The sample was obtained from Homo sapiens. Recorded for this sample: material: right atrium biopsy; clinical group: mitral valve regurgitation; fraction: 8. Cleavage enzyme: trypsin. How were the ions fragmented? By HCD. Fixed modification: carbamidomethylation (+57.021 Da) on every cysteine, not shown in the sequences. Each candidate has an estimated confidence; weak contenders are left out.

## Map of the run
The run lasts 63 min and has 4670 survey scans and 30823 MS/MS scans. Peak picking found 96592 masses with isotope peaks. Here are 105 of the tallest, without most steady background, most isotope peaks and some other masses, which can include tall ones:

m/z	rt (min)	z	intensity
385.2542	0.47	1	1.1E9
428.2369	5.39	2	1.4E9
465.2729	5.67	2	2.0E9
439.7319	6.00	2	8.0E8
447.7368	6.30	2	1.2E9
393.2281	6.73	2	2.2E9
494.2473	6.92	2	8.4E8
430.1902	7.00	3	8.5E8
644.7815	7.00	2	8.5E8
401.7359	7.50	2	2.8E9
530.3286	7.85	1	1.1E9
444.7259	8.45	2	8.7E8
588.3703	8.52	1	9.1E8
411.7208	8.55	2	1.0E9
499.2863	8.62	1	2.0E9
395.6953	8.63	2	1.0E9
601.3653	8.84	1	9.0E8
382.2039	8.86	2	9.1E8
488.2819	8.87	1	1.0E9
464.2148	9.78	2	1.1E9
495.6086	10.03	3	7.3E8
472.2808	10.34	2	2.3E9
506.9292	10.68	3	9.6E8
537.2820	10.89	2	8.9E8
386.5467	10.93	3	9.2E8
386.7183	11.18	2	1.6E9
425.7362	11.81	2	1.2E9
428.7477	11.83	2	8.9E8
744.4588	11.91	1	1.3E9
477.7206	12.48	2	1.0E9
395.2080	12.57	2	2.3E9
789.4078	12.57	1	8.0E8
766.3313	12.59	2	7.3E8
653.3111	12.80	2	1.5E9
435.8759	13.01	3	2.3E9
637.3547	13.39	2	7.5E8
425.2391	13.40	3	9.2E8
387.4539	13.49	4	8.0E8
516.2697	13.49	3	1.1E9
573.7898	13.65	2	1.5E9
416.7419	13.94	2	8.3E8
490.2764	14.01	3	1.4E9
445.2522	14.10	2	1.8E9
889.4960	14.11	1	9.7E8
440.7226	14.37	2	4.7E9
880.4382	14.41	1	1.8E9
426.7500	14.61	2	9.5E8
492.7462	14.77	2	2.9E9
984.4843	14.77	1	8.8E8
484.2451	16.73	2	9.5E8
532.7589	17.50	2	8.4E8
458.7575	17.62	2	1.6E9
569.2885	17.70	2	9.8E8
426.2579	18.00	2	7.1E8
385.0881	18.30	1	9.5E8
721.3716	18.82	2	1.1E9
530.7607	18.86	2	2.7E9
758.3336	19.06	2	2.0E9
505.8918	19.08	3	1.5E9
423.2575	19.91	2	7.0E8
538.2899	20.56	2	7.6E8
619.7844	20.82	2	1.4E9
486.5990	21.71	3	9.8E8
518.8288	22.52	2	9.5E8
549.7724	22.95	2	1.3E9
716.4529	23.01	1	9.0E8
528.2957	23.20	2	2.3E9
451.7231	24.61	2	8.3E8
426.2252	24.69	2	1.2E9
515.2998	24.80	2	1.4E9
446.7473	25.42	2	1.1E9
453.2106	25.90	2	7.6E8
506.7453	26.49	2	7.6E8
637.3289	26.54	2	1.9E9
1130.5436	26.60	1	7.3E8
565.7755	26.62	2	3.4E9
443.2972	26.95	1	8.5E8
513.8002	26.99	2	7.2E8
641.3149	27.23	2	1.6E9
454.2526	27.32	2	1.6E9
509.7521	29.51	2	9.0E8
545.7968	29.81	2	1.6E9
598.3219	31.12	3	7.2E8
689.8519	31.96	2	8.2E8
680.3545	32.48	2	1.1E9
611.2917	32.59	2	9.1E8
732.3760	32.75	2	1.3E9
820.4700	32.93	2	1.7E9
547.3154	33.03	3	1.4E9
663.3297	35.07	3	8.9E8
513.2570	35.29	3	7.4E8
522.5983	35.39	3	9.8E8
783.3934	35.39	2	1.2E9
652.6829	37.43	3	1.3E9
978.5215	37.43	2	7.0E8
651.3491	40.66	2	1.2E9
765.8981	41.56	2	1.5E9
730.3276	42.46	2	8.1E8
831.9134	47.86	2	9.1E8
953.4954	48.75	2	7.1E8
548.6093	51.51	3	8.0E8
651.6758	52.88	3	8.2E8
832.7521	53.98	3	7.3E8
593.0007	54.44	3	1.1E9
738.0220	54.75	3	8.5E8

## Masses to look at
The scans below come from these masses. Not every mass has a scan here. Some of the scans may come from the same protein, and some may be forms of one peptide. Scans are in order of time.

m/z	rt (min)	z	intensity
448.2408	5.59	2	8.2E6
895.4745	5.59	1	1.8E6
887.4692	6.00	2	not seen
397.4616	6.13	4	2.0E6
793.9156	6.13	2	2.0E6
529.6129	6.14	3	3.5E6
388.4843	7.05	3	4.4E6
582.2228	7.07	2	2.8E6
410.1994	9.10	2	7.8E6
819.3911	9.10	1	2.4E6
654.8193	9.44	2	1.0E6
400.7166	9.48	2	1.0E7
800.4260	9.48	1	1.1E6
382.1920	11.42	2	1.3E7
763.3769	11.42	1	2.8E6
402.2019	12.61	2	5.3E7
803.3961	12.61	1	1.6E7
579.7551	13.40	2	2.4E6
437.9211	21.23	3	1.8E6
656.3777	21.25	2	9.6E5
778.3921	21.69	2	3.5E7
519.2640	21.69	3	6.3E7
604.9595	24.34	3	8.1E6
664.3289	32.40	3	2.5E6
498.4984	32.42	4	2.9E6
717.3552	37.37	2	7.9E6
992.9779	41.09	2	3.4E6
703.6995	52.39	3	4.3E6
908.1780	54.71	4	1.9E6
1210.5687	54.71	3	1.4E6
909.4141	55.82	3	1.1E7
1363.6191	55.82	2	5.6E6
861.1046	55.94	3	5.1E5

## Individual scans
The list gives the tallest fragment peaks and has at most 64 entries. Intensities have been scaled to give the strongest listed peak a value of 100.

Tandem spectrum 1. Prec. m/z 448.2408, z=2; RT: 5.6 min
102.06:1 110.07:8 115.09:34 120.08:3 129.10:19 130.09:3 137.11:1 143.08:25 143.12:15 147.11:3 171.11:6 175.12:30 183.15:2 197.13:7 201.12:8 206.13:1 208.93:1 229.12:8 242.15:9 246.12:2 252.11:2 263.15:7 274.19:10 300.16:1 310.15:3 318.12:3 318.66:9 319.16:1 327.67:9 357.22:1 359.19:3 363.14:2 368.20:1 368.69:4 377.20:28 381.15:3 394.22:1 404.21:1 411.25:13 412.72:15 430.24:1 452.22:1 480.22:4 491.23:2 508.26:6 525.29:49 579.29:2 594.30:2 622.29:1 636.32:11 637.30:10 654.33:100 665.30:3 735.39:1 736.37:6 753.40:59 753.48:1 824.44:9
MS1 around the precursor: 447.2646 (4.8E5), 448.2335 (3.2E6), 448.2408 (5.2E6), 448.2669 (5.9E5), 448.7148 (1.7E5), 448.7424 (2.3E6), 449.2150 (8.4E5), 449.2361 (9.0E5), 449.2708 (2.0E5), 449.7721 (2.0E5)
Suggested sequence: AAVENHVR 99%
Marked peaks: 175.12 y1 | 274.19 y2 | 411.25 y3 | 525.29 y4 | 263.15 y4^2 | 654.33 y5 | 327.67 y5^2 | 753.40 y6 | 377.20 y6^2 | 824.44 y7 | 412.72 y7^2 | 143.08 b2 | 242.15 b3 | 622.29 b6 | 394.22 y3-NH3 | 508.26 y4-NH3 | 636.32 y5-H2O | 637.30 y5-NH3 | 318.66 y5-H2O^2 | 319.16 y5-NH3^2 | 735.39 y6-H2O | 736.37 y6-NH3 | 368.20 y6-H2O^2 | 368.69 y6-NH3^2 | 404.21 y7-NH3^2 | 115.09 a2 | 594.30 a6 | 143.12 int(AV-CO) | 171.11 int(AV) | 201.12 int(VE-CO) | 229.12 int(VE) | 252.11 int(NH) | 300.16 int(AVE) | 363.14 int(ENH-H2O) | 381.15 int(ENH) | 480.22 int(VENH) | 102.06 Imm-E | 110.07 Imm-H

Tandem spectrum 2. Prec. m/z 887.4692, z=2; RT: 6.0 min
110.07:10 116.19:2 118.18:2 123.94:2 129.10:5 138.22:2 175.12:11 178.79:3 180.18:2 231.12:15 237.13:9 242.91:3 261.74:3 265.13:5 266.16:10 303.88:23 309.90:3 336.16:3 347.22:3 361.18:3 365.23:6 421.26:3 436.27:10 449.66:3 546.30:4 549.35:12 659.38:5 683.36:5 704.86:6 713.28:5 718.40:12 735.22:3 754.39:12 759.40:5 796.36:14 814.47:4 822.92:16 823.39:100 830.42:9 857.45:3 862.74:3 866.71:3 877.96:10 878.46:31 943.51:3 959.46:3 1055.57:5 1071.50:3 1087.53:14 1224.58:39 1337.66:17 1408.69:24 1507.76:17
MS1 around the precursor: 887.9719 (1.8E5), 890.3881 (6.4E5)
Suggested sequence: KHVALHQEFHGKGER selected as M+1 99%
Marked peaks: 175.12 y1 | 361.18 y3 | 546.30 y5 | 683.36 y6 | 830.42 y7 | 959.46 y8 | 1087.53 y9 | 1224.58 y10 | 1337.66 y11 | 1408.69 y12 | 704.86 y12^2 | 1507.76 y13 | 754.39 y13^2 | 822.92 y14^2 | 266.16 b2 | 365.23 b3 | 436.27 b4 | 549.35 b5 | 814.47 b7 | 943.51 b8 | 347.22 b3-H2O | 877.96 p-H2O^2 | 878.46 p-NH3^2 | 237.13 int(HV) | 421.26 int(HVAL) | 110.07 Imm-H

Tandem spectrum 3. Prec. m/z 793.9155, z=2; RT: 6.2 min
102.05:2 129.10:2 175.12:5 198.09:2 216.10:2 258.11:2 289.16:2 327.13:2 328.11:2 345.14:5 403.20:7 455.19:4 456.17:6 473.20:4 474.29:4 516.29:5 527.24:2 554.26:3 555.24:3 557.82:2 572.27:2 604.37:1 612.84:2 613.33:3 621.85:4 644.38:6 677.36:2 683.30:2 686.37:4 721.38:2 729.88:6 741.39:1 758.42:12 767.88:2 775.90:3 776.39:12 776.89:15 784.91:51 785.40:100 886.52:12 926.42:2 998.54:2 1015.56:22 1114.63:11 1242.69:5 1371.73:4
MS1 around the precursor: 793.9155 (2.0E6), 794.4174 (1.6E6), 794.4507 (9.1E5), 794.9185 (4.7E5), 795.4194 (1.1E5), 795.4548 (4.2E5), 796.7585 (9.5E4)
Suggested sequence: QSEQVEKNKINNR 99%
Marked peaks: 175.12 y1 | 289.16 y2 | 403.20 y3 | 516.29 y4 | 644.38 y5 | 758.42 y6 | 886.52 y7 | 1015.56 y8 | 1114.63 y9 | 557.82 y9^2 | 1242.69 y10 | 621.85 y10^2 | 1371.73 y11 | 686.37 y11^2 | 729.88 y12^2 | 216.10 b2 | 345.14 b3 | 473.20 b4 | 572.27 b5 | 741.39 y6-NH3 | 998.54 y8-NH3 | 612.84 y10-H2O^2 | 613.33 y10-NH3^2 | 677.36 y11-H2O^2 | 721.38 y12-NH3^2 | 198.09 b2-H2O | 327.13 b3-H2O | 328.11 b3-NH3 | 455.19 b4-H2O | 456.17 b4-NH3 | 554.26 b5-H2O | 555.24 b5-NH3 | 683.30 b6-H2O | 926.42 b8-NH3 | 784.91 p-H2O^2 | 785.40 p-NH3^2 | 258.11 int(EQ) | 102.05 Imm-E

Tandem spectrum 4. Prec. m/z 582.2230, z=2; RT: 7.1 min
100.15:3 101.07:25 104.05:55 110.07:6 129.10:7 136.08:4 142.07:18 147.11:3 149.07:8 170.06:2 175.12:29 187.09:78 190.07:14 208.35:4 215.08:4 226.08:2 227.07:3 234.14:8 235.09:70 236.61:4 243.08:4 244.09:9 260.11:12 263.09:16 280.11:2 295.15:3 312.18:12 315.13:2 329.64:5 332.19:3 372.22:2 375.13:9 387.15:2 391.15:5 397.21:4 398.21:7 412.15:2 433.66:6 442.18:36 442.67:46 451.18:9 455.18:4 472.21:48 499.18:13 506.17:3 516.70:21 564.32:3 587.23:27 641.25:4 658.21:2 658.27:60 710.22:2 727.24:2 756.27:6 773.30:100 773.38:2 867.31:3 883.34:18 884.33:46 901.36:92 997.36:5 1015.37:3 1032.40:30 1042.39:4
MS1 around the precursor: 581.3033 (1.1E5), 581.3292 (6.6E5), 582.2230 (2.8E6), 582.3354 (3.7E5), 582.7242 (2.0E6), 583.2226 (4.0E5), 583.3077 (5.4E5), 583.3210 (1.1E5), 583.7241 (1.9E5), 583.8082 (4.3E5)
Suggested sequence: MMQDADCHR 99%
Marked peaks: 175.12 y1 | 312.18 y2 | 472.21 y3 | 587.23 y4 | 658.27 y5 | 329.64 y5^2 | 773.30 y6 | 387.15 y6^2 | 901.36 y7 | 451.18 y7^2 | 1032.40 y8 | 516.70 y8^2 | 263.09 b2 | 391.15 b3 | 506.17 b4 | 295.15 y2-NH3 | 455.18 y3-NH3 | 641.25 y5-NH3 | 756.27 y6-NH3 | 883.34 y7-H2O | 884.33 y7-NH3 | 442.18 y7-H2O^2 | 442.67 y7-NH3^2 | 1015.37 y8-NH3 | 235.09 a2 | 244.09 int(QD) | 260.11 int(MQ) | 315.13 int(QDA) | 375.13 int(MQD) | 101.07 Imm-Q | 104.05 Imm-M | 110.07 Imm-H

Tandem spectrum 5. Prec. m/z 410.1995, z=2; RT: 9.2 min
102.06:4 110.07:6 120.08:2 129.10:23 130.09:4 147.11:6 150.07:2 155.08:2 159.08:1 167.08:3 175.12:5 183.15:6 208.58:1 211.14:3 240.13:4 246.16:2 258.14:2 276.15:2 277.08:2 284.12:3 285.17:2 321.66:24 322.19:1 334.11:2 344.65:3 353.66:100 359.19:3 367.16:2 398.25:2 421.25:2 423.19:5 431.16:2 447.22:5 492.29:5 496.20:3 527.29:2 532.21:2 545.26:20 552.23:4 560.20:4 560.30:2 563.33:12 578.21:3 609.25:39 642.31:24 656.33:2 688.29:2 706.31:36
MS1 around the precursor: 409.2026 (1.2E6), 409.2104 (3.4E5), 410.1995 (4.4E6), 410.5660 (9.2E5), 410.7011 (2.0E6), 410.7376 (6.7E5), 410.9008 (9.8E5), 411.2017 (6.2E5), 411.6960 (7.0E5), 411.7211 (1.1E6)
Suggested sequence: LPGEM(ox)EK 99%
Marked peaks: 147.11 y1 | 276.15 y2 | 423.19 y3 | 552.23 y4 | 609.25 y5 | 706.31 y6 | 353.66 y6^2 | 211.14 b2 | 129.10 y1-H2O | 130.09 y1-NH3 | 258.14 y2-H2O | 359.19 y3-CH4SO | 545.26 y5-CH4SO | 642.31 y6-CH4SO | 688.29 y6-H2O | 321.66 y6-CH4SO^2 | 344.65 y6-H2O^2 | 183.15 a2 | 155.08 int(PG) | 277.08 int(EM(ox)) | 284.12 int(PGE) | 334.11 int(GEM(ox)) | 431.16 int(PGEM(ox)) | 560.20 int(PGEM(ox)E) | 102.06 Imm-E

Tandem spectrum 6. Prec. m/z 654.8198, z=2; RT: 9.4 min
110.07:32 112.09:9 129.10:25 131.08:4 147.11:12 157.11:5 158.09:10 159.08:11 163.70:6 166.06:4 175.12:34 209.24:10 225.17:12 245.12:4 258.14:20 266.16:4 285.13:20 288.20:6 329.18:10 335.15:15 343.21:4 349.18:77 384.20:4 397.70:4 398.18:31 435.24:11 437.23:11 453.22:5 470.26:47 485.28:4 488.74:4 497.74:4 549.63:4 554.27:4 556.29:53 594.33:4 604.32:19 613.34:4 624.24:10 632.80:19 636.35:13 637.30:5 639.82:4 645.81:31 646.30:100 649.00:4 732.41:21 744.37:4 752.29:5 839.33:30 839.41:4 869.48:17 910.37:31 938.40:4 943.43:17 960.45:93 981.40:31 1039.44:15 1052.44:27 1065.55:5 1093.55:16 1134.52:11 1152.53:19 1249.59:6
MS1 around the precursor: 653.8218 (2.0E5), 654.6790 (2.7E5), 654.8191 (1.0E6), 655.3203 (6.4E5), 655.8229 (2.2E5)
Suggested sequence: RITNQMTDSSR 99%
Marked peaks: 175.12 y1 | 349.18 y3 | 938.40 y8 | 1039.44 y9 | 1152.53 y10 | 485.28 b4 | 613.34 b5 | 744.37 b6 | 960.45 b8 | 1134.52 b10 | 157.11 y1-H2O | 158.09 y1-NH3 | 245.12 y2-NH3 | 943.43 b8-NH3 | 645.81 p-H2O^2 | 646.30 p-NH3^2 | 112.09 Imm-R-NH3
Looks chimeric with: SAVAAASQSSDCR (2+, m/z 655.29): 159.08 b2 | 258.14 b3 | 329.18 b4 | 335.15 y2 | 624.24 y5 | 752.29 y6 | 839.33 y7 | 910.37 y8 | 981.40 y9 | 1052.44 y10

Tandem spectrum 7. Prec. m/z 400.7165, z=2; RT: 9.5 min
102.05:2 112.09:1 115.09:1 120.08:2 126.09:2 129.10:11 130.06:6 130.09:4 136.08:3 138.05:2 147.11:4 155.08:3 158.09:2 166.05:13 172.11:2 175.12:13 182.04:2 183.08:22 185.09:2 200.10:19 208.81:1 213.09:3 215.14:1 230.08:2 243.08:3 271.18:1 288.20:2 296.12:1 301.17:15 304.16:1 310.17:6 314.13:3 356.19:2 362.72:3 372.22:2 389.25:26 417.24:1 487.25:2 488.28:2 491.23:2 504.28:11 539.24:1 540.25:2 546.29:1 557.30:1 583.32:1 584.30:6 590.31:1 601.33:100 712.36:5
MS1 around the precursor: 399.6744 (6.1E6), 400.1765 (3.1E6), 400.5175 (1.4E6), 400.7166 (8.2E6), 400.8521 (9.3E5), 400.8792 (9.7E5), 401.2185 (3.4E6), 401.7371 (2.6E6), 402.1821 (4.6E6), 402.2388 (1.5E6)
Suggested sequence: AQPDTLR 90%
Marked peaks: 175.12 y1 | 288.20 y2 | 389.25 y3 | 504.28 y4 | 601.33 y5 | 301.17 y5^2 | 200.10 b2 | 158.09 y1-NH3 | 271.18 y2-NH3 | 372.22 y3-NH3 | 487.25 y4-NH3 | 583.32 y5-H2O | 584.30 y5-NH3 | 712.36 y6-NH3 | 356.19 y6-H2O^2 | 183.08 b2-NH3 | 172.11 a2 | 185.09 int(PD-CO) | 213.09 int(PD) | 215.14 int(TL) | 296.12 int(PDT-H2O) | 314.13 int(PDT) | 112.09 Imm-R-NH3

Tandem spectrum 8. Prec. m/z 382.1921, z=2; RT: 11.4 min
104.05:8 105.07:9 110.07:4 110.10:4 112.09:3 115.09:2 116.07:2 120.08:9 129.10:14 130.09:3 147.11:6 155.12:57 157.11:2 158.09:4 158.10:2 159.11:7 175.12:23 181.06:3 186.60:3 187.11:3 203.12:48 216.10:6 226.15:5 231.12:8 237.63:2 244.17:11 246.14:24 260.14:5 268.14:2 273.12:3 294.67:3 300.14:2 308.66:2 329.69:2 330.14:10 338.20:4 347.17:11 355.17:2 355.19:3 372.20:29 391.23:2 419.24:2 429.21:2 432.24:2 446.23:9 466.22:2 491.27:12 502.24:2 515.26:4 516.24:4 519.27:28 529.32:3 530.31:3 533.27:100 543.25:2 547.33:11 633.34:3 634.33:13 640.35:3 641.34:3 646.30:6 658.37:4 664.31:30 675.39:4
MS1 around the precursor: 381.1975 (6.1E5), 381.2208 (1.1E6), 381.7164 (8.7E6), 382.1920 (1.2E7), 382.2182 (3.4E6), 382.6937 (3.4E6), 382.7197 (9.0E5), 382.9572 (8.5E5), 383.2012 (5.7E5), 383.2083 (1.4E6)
Suggested sequence: VMSVGDR 99%
Marked peaks: 175.12 y1 | 347.17 y3 | 446.23 y4 | 533.27 y5 | 664.31 y6 | 231.12 b2 | 157.11 y1-H2O | 158.09 y1-NH3 | 273.12 y2-NH3 | 330.14 y3-NH3 | 429.21 y4-NH3 | 515.26 y5-H2O | 516.24 y5-NH3 | 646.30 y6-H2O | 300.14 b3-H2O | 203.12 a2 | 159.11 int(SV-CO) | 187.11 int(SV) | 104.05 Imm-M | 112.09 Imm-R-NH3

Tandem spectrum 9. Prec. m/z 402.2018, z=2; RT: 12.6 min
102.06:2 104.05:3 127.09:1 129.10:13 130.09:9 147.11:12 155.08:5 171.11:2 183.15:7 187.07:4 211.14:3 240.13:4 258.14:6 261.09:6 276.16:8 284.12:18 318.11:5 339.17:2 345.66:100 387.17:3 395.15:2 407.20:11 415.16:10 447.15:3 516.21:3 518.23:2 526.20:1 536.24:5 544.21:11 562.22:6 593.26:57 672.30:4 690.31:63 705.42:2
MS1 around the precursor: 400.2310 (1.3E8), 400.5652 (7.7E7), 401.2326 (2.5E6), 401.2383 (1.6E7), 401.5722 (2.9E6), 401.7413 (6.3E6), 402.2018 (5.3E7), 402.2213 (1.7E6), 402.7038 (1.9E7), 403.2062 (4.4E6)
Relative to scan 5, the neutral mass is about 16.00 Da lighter. The peaks in common include scan 5's b2, y1 and y2. Moved by the same mass, divided by the ion's charge: that scan's y3 to 407.20, y4 to 536.24, y5 to 593.26, y6 to 690.31, y6^2 to 345.66.
Suggested sequence: LPGEMEK 99%
Marked peaks: 147.11 y1 | 276.16 y2 | 407.20 y3 | 536.24 y4 | 593.26 y5 | 690.31 y6 | 345.66 y6^2 | 211.14 b2 | 129.10 y1-H2O | 130.09 y1-NH3 | 258.14 y2-H2O | 518.23 y4-H2O | 672.30 y6-H2O | 183.15 a2 | 127.09 int(PG-CO) | 155.08 int(PG) | 187.07 int(GE) | 261.09 int(EM) | 284.12 int(PGE) | 318.11 int(GEM) | 415.16 int(PGEM) | 447.15 int(GEME) | 544.21 int(PGEME) | 102.06 Imm-E | 104.05 Imm-M

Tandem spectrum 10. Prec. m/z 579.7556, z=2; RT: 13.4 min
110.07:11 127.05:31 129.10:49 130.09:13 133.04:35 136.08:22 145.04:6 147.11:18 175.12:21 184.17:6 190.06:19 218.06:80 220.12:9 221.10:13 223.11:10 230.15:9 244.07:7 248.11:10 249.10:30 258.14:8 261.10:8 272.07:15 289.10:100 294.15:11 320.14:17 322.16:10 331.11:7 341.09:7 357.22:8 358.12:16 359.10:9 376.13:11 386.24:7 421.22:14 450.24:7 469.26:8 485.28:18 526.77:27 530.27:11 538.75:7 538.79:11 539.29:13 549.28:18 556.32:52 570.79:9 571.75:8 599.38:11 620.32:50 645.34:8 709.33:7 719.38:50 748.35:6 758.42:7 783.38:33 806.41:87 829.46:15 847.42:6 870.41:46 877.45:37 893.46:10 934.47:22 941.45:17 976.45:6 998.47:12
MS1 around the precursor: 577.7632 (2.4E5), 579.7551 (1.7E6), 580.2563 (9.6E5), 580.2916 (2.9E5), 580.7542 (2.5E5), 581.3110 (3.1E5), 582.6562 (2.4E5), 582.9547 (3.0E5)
Suggested sequence: CGASYAQVM(ox)R 99%
Marked peaks: 175.12 y1 | 322.16 y2 | 421.22 y3 | 549.28 y4 | 620.32 y5 | 783.38 y6 | 870.41 y7 | 941.45 y8 | 998.47 y9 | 218.06 b2 | 289.10 b3 | 376.13 b4 | 357.22 y3-CH4SO | 485.28 y4-CH4SO | 556.32 y5-CH4SO | 719.38 y6-CH4SO | 806.41 y7-CH4SO | 877.45 y8-CH4SO | 934.47 y9-CH4SO | 358.12 b4-H2O | 133.04 a1 | 190.06 a2 | 261.10 a3 | 136.08 Imm-Y

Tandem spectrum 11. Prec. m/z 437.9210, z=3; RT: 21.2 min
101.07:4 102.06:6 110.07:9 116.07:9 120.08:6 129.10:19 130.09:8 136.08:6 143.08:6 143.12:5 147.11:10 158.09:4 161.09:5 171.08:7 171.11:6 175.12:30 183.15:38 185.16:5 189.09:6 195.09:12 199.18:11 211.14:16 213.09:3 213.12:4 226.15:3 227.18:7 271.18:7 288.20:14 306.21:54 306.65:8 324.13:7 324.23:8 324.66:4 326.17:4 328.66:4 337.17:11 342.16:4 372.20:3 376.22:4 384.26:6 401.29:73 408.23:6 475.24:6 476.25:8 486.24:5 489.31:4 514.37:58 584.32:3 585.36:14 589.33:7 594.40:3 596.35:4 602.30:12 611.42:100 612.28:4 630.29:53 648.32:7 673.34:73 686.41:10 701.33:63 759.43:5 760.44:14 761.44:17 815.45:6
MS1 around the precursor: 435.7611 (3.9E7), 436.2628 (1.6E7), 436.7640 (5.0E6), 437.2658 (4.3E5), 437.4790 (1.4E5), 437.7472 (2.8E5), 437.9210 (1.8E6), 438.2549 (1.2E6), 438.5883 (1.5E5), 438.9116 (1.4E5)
Suggested sequence: SQRGGSGAPILLR 99%
Marked peaks: 175.12 y1 | 288.20 y2 | 401.29 y3 | 514.37 y4 | 611.42 y5 | 306.21 y5^2 | 372.20 b3 | 486.24 b5 | 630.29 b7 | 701.33 b8 | 158.09 y1-NH3 | 271.18 y2-NH3 | 384.26 y3-NH3 | 594.40 y5-NH3 | 612.28 b7-H2O | 306.65 b7-H2O^2 | 342.16 b8-H2O^2 | 602.30 a7 | 673.34 a8 | 183.15 int(PI-CO) | 199.18 int(IL-CO) | 211.14 int(PI) | 227.18 int(IL) | 324.23 int(PIL) | 101.07 Imm-Q

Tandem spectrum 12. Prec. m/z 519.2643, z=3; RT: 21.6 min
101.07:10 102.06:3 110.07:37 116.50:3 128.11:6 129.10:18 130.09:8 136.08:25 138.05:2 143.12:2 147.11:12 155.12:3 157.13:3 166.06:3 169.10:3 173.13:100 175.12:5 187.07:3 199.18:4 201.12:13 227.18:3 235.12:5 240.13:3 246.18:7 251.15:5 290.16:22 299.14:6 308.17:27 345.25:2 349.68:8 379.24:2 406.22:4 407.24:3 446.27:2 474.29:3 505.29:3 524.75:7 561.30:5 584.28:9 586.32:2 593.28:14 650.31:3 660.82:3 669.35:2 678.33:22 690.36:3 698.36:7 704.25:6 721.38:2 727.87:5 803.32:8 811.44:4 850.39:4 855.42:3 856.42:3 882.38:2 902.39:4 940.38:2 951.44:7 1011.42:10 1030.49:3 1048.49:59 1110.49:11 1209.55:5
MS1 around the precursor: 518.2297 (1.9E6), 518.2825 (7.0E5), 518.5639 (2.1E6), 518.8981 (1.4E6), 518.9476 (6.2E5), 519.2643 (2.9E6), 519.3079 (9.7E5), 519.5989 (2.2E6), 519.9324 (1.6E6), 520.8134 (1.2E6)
Suggested sequence: TVGIHPTCSEEVVK 99%
Marked peaks: 147.11 y1 | 246.18 y2 | 345.25 y3 | 173.13 y3^2 | 474.29 y4 | 690.36 y6 | 850.39 y7 | 951.44 y8 | 1048.49 y9 | 524.75 y9^2 | 593.28 y10^2 | 678.33 y12^2 | 727.87 y13^2 | 201.12 b2 | 129.10 y1-H2O | 130.09 y1-NH3 | 1030.49 y9-H2O | 584.28 y10-H2O^2 | 240.13 b3-H2O | 235.12 int(HP) | 251.15 int(IH) | 308.17 int(GIH) | 407.24 int(VGIH) | 704.25 int(PTCSEE) | 102.06 Imm-E | 110.07 Imm-H

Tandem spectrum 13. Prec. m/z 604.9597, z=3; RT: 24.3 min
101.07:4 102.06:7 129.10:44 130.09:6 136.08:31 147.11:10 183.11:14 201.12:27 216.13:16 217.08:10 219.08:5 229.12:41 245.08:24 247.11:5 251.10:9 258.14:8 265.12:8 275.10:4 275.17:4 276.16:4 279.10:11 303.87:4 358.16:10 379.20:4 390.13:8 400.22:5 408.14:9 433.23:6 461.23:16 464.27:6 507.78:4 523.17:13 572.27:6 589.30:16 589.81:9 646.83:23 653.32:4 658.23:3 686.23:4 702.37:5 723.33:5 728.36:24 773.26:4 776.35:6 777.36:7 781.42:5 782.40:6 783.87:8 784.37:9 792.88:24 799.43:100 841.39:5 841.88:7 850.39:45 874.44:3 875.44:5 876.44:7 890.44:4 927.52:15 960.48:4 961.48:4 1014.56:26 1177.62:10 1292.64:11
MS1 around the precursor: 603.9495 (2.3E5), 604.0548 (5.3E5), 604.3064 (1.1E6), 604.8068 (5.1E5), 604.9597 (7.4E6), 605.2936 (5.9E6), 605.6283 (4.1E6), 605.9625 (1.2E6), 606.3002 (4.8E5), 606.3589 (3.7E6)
Suggested sequence: IDEYDYSKPIQGQQ(deam)K 55%; alternatively IDEYDYSKPIQGQ(deam)QK 45%
Marked peaks, assuming the first: 147.11 y1 | 276.16 y2 | 461.23 y4 | 702.37 y6 | 799.43 y7 | 400.22 y7^2 | 927.52 y8 | 464.27 y8^2 | 1014.56 y9 | 507.78 y9^2 | 1177.62 y10 | 1292.64 y11 | 646.83 y11^2 | 728.36 y12^2 | 792.88 y13^2 | 850.39 y14^2 | 229.12 b2 | 358.16 b3 | 129.10 y1-H2O | 130.09 y1-NH3 | 258.14 y2-H2O | 572.27 y5-NH3 | 782.40 y7-NH3 | 783.87 y13-H2O^2 | 784.37 y13-NH3^2 | 841.39 y14-H2O^2 | 841.88 y14-NH3^2 | 201.12 a2 | 216.13 int(SK) | 217.08 int(DE-CO) | 245.08 int(DE) | 251.10 int(YS) | 279.10 int(YD) | 379.20 int(YSK) | 390.13 int(DEY-H2O) | 408.14 int(DEY) | 523.17 int(DEYD) | 653.32 int(PIQGQQ(deam)) | 101.07 Imm-Q | 102.06 Imm-E | 136.08 Imm-Y

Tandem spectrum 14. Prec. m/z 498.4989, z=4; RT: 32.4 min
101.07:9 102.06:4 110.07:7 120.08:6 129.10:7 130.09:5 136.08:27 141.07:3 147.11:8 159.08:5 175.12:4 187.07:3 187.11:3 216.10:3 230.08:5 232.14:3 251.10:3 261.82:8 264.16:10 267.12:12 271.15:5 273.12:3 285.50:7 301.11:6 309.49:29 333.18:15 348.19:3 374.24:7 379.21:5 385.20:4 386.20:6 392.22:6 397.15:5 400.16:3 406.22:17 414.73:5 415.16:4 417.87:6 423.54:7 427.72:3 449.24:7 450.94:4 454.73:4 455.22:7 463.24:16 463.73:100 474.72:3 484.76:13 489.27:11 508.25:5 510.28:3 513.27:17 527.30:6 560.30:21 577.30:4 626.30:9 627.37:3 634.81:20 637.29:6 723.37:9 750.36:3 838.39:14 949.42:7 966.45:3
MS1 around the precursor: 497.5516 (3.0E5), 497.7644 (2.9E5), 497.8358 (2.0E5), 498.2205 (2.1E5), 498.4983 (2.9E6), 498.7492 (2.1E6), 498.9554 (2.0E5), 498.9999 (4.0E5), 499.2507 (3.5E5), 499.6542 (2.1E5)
Suggested sequence: RRVDFHDVQDYADNIK 99%
Marked peaks: 147.11 y1 | 374.24 y3 | 489.27 y4 | 560.30 y5 | 723.37 y6 | 838.39 y7 | 966.45 y8 | 527.30 b4 | 264.16 b4^2 | 406.22 b6^2 | 271.15 b6^3 | 463.73 b7^2 | 309.49 b7^3 | 513.27 b8^2 | 577.30 b9^2 | 385.20 b9^3 | 634.81 b10^2 | 423.54 b10^3 | 129.10 y1-H2O | 130.09 y1-NH3 | 949.42 y8-NH3 | 474.72 y8-H2O^2 | 510.28 b4-NH3 | 454.73 b7-H2O^2 | 455.22 b7-NH3^2 | 626.30 b10-NH3^2 | 159.08 int(AD-CO) | 187.07 int(AD) | 230.08 int(DN) | 301.11 int(ADN) | 400.16 int(DFH) | 101.07 Imm-Q | 110.07 Imm-H | 120.08 Imm-F | 136.08 Imm-Y

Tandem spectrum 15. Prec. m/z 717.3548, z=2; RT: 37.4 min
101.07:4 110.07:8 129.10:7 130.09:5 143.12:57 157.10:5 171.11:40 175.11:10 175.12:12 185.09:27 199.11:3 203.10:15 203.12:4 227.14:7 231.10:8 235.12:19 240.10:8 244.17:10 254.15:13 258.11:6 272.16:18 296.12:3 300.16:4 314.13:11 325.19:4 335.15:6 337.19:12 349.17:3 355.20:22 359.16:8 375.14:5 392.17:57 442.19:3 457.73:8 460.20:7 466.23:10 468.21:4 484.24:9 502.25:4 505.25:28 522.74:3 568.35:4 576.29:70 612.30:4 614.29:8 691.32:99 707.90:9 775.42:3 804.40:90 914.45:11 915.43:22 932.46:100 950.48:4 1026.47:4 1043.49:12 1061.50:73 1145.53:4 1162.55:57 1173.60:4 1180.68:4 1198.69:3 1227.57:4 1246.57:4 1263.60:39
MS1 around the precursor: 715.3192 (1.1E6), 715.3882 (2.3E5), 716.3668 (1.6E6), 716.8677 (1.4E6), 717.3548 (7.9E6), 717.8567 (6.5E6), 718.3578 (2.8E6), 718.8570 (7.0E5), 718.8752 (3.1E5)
Suggested sequence: GITTEQLDALGCR 99%
Marked peaks: 175.12 y1 | 335.15 y2 | 392.17 y3 | 505.25 y4 | 576.29 y5 | 691.32 y6 | 804.40 y7 | 932.46 y8 | 1061.50 y9 | 1162.55 y10 | 1263.60 y11 | 171.11 b2 | 272.16 b3 | 502.25 b5 | 375.14 y3-NH3 | 914.45 y8-H2O | 915.43 y8-NH3 | 457.73 y8-H2O^2 | 1043.49 y9-H2O | 522.74 y9-NH3^2 | 1145.53 y10-NH3 | 1246.57 y11-NH3 | 254.15 b3-H2O | 355.20 b4-H2O | 484.24 b5-H2O | 612.30 b6-H2O | 143.12 a2 | 244.17 a3 | 175.11 int(TT-CO) | 185.09 int(TT-H2O) | 203.10 int(TT) | 231.10 int(TE) | 240.10 int(EQ-H2O) | 258.11 int(EQ) | 300.16 int(LDA) | 359.16 int(TEQ) | 460.20 int(TTEQ) | 101.07 Imm-Q

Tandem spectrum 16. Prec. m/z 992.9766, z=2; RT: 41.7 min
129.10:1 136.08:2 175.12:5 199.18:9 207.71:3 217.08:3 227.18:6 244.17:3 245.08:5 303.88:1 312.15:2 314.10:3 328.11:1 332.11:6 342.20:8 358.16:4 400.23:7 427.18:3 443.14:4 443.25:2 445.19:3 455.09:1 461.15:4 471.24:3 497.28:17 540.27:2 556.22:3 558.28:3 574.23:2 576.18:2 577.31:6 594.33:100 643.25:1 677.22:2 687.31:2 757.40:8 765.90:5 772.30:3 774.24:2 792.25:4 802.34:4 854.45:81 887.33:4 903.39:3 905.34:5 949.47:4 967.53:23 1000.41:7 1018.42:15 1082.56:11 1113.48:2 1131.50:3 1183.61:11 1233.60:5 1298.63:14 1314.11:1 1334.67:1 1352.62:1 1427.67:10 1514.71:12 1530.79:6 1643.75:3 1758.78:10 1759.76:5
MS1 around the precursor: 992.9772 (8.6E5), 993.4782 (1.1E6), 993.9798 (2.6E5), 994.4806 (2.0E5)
Suggested sequence: ILDESEDTDLPYPPPQR 99%
Marked peaks: 175.12 y1 | 400.23 y3 | 497.28 y4 | 594.33 y5 | 757.40 y6 | 854.45 y7 | 967.53 y8 | 1082.56 y9 | 1183.61 y10 | 1298.63 y11 | 1427.67 y12 | 1514.71 y13 | 1643.75 y14 | 1758.78 y15 | 227.18 b2 | 342.20 b3 | 471.24 b4 | 558.28 b5 | 687.31 b6 | 802.34 b7 | 903.39 b8 | 1018.42 b9 | 1131.50 b10 | 577.31 y5-NH3 | 540.27 b5-H2O | 1000.41 b9-H2O | 1113.48 b10-H2O | 199.18 a2 | 443.25 a4 | 217.08 int(ES) | 245.08 int(DE) | 314.10 int(DES-H2O) | 332.11 int(DES) | 358.16 int(LDE) | 445.19 int(LDES) | 461.15 int(DESE) | 136.08 Imm-Y

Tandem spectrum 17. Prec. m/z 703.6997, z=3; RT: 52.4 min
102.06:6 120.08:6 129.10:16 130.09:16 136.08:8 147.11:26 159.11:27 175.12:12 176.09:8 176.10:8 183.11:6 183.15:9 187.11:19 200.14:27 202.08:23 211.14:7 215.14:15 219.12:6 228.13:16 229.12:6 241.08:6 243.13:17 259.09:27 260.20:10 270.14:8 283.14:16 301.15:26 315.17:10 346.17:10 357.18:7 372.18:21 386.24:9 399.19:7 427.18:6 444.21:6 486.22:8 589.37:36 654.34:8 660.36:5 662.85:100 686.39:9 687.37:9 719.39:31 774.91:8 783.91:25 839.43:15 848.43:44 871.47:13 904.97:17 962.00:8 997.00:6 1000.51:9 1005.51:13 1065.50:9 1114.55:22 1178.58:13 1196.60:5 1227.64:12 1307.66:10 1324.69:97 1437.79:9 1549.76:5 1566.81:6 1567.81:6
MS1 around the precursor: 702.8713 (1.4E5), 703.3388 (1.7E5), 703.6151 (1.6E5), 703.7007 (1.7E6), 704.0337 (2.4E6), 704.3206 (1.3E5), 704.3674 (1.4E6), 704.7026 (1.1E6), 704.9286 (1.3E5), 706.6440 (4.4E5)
Suggested sequence: VSNLEELPLNEYREYIK 99%
Marked peaks: 147.11 y1 | 260.20 y2 | 871.47 y6 | 1000.51 y7 | 1114.55 y8 | 1227.64 y9 | 1324.69 y10 | 662.85 y10^2 | 719.39 y11^2 | 1566.81 y12 | 783.91 y12^2 | 848.43 y13^2 | 904.97 y14^2 | 962.00 y15^2 | 1005.51 y16^2 | 187.11 b2 | 301.15 b3 | 129.10 y1-H2O | 130.09 y1-NH3 | 1307.66 y10-NH3 | 654.34 y10-NH3^2 | 774.91 y12-H2O^2 | 839.43 y13-H2O^2 | 997.00 y16-NH3^2 | 283.14 b3-H2O | 159.11 a2 | 183.15 int(LP-CO) | 200.14 int(NL-CO) | 202.08 int(SN) | 211.14 int(LP) | 215.14 int(LE-CO) | 228.13 int(NL) | 241.08 int(EE-H2O) | 243.13 int(LE) | 259.09 int(EE) | 315.17 int(SNL) | 357.18 int(NLE) | 372.18 int(LEE) | 444.21 int(SNLE) | 486.22 int(NLEE) | 102.06 Imm-E | 136.08 Imm-Y | 1567.81 y12 iso1

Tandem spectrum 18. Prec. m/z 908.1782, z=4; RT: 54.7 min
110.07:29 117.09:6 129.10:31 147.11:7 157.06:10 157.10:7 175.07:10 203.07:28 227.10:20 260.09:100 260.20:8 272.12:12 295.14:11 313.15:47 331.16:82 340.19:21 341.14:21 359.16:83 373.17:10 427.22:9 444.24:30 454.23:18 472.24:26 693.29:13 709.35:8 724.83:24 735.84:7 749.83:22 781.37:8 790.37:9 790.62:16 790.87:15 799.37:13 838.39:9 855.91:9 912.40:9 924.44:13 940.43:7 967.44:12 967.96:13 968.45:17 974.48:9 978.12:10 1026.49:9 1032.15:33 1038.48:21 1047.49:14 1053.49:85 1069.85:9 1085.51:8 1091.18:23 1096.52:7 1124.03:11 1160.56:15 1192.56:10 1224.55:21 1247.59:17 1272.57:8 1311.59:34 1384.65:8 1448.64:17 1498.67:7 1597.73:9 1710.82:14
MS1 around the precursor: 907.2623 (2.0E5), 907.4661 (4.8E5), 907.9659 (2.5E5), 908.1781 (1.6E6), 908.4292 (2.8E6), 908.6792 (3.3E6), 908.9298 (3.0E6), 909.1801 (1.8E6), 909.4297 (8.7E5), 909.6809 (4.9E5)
Suggested sequence: SN(deam)GVLPELFQCHGTADELVLHSWAEETNSM(ox)LK 90%
Marked peaks: 147.11 y1 | 260.20 y2 | 709.35 y6 | 838.39 y7 | 967.44 y8 | 1038.48 y9 | 1224.55 y10 | 1311.59 y11 | 1448.64 y12 | 724.83 y12^2 | 781.37 y13^2 | 1124.03 y20^2 | 1192.56 y21^2 | 1272.57 y22^2 | 940.43 y24^3 | 978.12 y25^3 | 1053.49 y27^3 | 1091.18 y28^3 | 203.07 b2 | 260.09 b3 | 359.16 b4 | 472.24 b5 | 129.10 y1-H2O | 974.48 y9-CH4SO | 1160.56 y10-CH4SO | 1247.59 y11-CH4SO | 1384.65 y12-CH4SO | 341.14 b4-H2O | 454.23 b5-H2O | 175.07 a2 | 331.16 a4 | 444.24 a5 | 157.10 int(GV) | 227.10 int(PE) | 272.12 int(N(deam)GV) | 340.19 int(LPE) | 110.07 Imm-H

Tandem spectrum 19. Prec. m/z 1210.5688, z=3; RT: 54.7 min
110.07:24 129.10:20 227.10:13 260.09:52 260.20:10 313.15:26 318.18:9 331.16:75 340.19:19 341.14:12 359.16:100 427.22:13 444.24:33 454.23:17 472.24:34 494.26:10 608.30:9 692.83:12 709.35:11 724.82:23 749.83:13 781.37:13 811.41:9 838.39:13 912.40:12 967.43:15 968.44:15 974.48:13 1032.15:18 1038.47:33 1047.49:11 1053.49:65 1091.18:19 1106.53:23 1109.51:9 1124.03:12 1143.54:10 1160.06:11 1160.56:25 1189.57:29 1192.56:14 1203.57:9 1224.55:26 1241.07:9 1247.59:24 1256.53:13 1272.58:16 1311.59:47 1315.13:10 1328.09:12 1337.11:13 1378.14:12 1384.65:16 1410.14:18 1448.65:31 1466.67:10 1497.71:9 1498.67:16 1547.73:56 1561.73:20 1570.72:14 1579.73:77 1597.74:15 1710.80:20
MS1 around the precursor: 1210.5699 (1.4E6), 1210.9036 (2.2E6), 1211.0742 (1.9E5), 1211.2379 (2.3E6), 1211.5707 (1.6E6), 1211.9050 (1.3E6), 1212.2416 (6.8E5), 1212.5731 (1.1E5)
Same neutral mass as scan 18, in a different charge state and at about the same time. The peaks in common include that scan's y10, y11, y12, y12^2, y13^2, y20^2, y21^2 and y22^2.
Suggested sequence: SN(deam)GVLPELFQCHGTADELVLHSWAEETNSM(ox)LK 95%
Marked peaks: 260.20 y2 | 494.26 y4 | 608.30 y5 | 709.35 y6 | 838.39 y7 | 967.43 y8 | 1038.47 y9 | 1224.55 y10 | 1311.59 y11 | 1448.65 y12 | 724.82 y12^2 | 1561.73 y13 | 781.37 y13^2 | 1124.03 y20^2 | 1192.56 y21^2 | 1272.58 y22^2 | 1410.14 y24^2 | 1466.67 y25^2 | 1579.73 y27^2 | 260.09 b3 | 359.16 b4 | 472.24 b5 | 811.41 b8 | 1160.06 b21^2 | 1203.57 b22^2 | 129.10 y1-H2O | 974.48 y9-CH4SO | 1160.56 y10-CH4SO | 1247.59 y11-CH4SO | 1384.65 y12-CH4SO | 692.83 y12-CH4SO^2 | 1328.09 y23-NH3^2 | 1378.14 y24-CH4SO^2 | 1547.73 y27-CH4SO^2 | 1570.72 y27-H2O^2 | 341.14 b4-H2O | 454.23 b5-H2O | 331.16 a4 | 444.24 a5 | 227.10 int(PE) | 340.19 int(LPE) | 110.07 Imm-H | 968.44 y8 iso1

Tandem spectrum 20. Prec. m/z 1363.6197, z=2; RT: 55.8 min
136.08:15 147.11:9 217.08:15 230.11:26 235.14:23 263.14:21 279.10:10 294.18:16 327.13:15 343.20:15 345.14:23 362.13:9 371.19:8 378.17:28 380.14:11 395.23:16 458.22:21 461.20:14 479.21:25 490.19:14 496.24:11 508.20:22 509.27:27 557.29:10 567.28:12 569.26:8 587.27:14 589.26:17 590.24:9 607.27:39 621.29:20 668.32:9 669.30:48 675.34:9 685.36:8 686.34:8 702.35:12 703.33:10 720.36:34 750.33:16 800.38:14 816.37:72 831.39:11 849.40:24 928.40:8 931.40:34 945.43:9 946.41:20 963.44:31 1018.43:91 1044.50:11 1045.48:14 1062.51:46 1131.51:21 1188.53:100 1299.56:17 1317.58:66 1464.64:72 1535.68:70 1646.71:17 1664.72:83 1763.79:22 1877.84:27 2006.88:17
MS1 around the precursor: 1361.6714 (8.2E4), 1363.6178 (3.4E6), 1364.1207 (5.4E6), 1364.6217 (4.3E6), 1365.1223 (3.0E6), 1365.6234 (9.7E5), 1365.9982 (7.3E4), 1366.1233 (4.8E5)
Suggested sequence: VYDTQLENVEAFEGLSDFCNTFK 99%
Marked peaks: 147.11 y1 | 294.18 y2 | 395.23 y3 | 509.27 y4 | 669.30 y5 | 816.37 y6 | 931.40 y7 | 1018.43 y8 | 1131.51 y9 | 1188.53 y10 | 1317.58 y11 | 1464.64 y12 | 1535.68 y13 | 1664.72 y14 | 1763.79 y15 | 1877.84 y16 | 2006.88 y17 | 263.14 b2 | 378.17 b3 | 479.21 b4 | 607.27 b5 | 720.36 b6 | 849.40 b7 | 963.44 b8 | 1062.51 b9 | 1299.56 y11-H2O | 1646.71 y14-H2O | 461.20 b4-H2O | 589.26 b5-H2O | 590.24 b5-NH3 | 702.35 b6-H2O | 703.33 b6-NH3 | 831.39 b7-H2O | 945.43 b8-H2O | 946.41 b8-NH3 | 1044.50 b9-H2O | 1045.48 b9-NH3 | 235.14 a2 | 217.08 int(DT) | 230.11 int(TQ) | 279.10 int(YD) | 327.13 int(DTQ-H2O) | 343.20 int(TQL) | 345.14 int(DTQ) | 362.13 int(YDT-H2O) | 371.19 int(QLE) | 380.14 int(YDT) | 458.22 int(DTQL) | 508.20 int(YDTQ) | 136.08 Imm-Y

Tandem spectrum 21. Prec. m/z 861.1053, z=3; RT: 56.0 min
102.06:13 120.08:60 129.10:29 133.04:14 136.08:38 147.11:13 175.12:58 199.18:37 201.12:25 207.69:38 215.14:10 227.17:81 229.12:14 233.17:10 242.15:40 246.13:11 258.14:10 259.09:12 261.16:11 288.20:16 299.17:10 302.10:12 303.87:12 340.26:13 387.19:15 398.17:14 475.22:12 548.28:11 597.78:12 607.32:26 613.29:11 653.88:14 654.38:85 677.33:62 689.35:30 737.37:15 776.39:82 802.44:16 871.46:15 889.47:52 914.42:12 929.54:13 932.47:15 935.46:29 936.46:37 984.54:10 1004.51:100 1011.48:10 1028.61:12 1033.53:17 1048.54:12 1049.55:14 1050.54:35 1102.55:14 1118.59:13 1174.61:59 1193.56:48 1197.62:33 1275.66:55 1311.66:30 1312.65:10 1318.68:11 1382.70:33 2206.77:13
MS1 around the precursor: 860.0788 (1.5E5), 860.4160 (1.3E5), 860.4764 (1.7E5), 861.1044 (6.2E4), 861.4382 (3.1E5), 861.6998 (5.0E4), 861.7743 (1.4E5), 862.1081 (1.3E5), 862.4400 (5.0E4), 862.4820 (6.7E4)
Suggested sequence: LQVEHPVTECITGLDLVQ(deam)EMIR 98%
Marked peaks: 175.12 y1 | 288.20 y2 | 548.28 y4 | 677.33 y5 | 776.39 y6 | 889.47 y7 | 1004.51 y8 | 1174.61 y10 | 1275.66 y11 | 242.15 b2 | 607.32 b5 | 1033.53 b9 | 1193.56 b10 | 387.19 int(TGLD) | 102.06 Imm-E | 133.04 Imm-C(cam)

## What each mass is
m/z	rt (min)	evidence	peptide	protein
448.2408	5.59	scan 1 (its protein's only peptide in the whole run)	AAVENHVR	RPIA (rests on one peptide)
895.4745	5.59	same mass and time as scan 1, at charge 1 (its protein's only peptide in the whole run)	AAVENHVR	RPIA (rests on one peptide)
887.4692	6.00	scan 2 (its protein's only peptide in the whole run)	KHVALHQEFHGKGER selected as M+1	FMC1 (rests on one peptide)
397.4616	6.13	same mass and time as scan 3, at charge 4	QSEQVEKNKINNR	CLTB
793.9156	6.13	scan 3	QSEQVEKNKINNR	CLTB
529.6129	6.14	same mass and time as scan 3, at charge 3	QSEQVEKNKINNR	CLTB
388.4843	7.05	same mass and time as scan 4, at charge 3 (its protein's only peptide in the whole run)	MMQDADCHR	KLHL31 (rests on one peptide)
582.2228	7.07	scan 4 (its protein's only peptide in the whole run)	MMQDADCHR	KLHL31 (rests on one peptide)
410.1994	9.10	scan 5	LPGEM(ox)EK	LYPLAL1
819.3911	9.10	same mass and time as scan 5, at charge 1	LPGEM(ox)EK	LYPLAL1
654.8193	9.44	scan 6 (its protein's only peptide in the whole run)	RITNQMTDSSR	DAAM1 (rests on one peptide)
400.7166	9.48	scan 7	AQPDTLR	RHOG
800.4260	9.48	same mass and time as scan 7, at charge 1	AQPDTLR	RHOG
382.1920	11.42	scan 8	VMSVGDR	RAB24
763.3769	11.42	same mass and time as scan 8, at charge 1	VMSVGDR	RAB24
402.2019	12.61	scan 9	LPGEMEK	LYPLAL1
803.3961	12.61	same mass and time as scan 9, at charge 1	LPGEMEK	LYPLAL1
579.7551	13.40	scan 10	CGASYAQVM(ox)R	TXNRD2
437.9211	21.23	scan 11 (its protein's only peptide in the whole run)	SQRGGSGAPILLR	ETHE1 (rests on one peptide)
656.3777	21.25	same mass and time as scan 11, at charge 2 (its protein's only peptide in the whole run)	SQRGGSGAPILLR	ETHE1 (rests on one peptide)
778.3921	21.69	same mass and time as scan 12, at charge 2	TVGIHPTCSEEVVK	TXNRD2
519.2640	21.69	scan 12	TVGIHPTCSEEVVK	TXNRD2
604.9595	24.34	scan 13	IDEYDYSKPIQGQQ(deam)K (site uncertain)	SDHA
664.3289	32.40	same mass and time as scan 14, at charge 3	RRVDFHDVQDYADNIK	RAB24
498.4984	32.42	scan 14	RRVDFHDVQDYADNIK	RAB24
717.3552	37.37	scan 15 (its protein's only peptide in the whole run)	GITTEQLDALGCR	QTRT1 (rests on one peptide)
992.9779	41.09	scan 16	ILDESEDTDLPYPPPQR	DYSF
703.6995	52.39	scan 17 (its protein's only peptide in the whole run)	VSNLEELPLNEYREYIK	AIFM2 (rests on one peptide)
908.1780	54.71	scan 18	SN(deam)GVLPELFQCHGTADELVLHSWAEETNSM(ox)LK	LYPLAL1
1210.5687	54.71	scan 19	SN(deam)GVLPELFQCHGTADELVLHSWAEETNSM(ox)LK	LYPLAL1
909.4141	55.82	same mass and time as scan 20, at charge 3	VYDTQLENVEAFEGLSDFCNTFK	DYSF
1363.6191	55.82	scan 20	VYDTQLENVEAFEGLSDFCNTFK	DYSF
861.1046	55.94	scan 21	LQVEHPVTECITGLDLVQ(deam)EMIR	PCCA

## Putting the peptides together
- Scans 5, 9, 18 and 19: 2 peptides of Lysophospholipase-like protein 1 (LYPLAL1, Q5VWZ2). These scans cover residues 164-195 and 229-235 of its 237 residues.
- Scans 8 and 14: 2 peptides of Ras-related protein Rab-24 (RAB24, Q969Q5). These scans cover residues 49-55 and 132-147 of its 203 residues.
- Scans 10 and 12: 2 peptides of Thioredoxin reductase 2, mitochondrial (TXNRD2, Q9NNW7). These scans cover residues 483-506 of its 524 residues.
- Scans 16 and 20: 2 peptides of Dysferlin (DYSF, O75923). These scans cover residues 1298-1314 and 1504-1526 of its 2080 residues.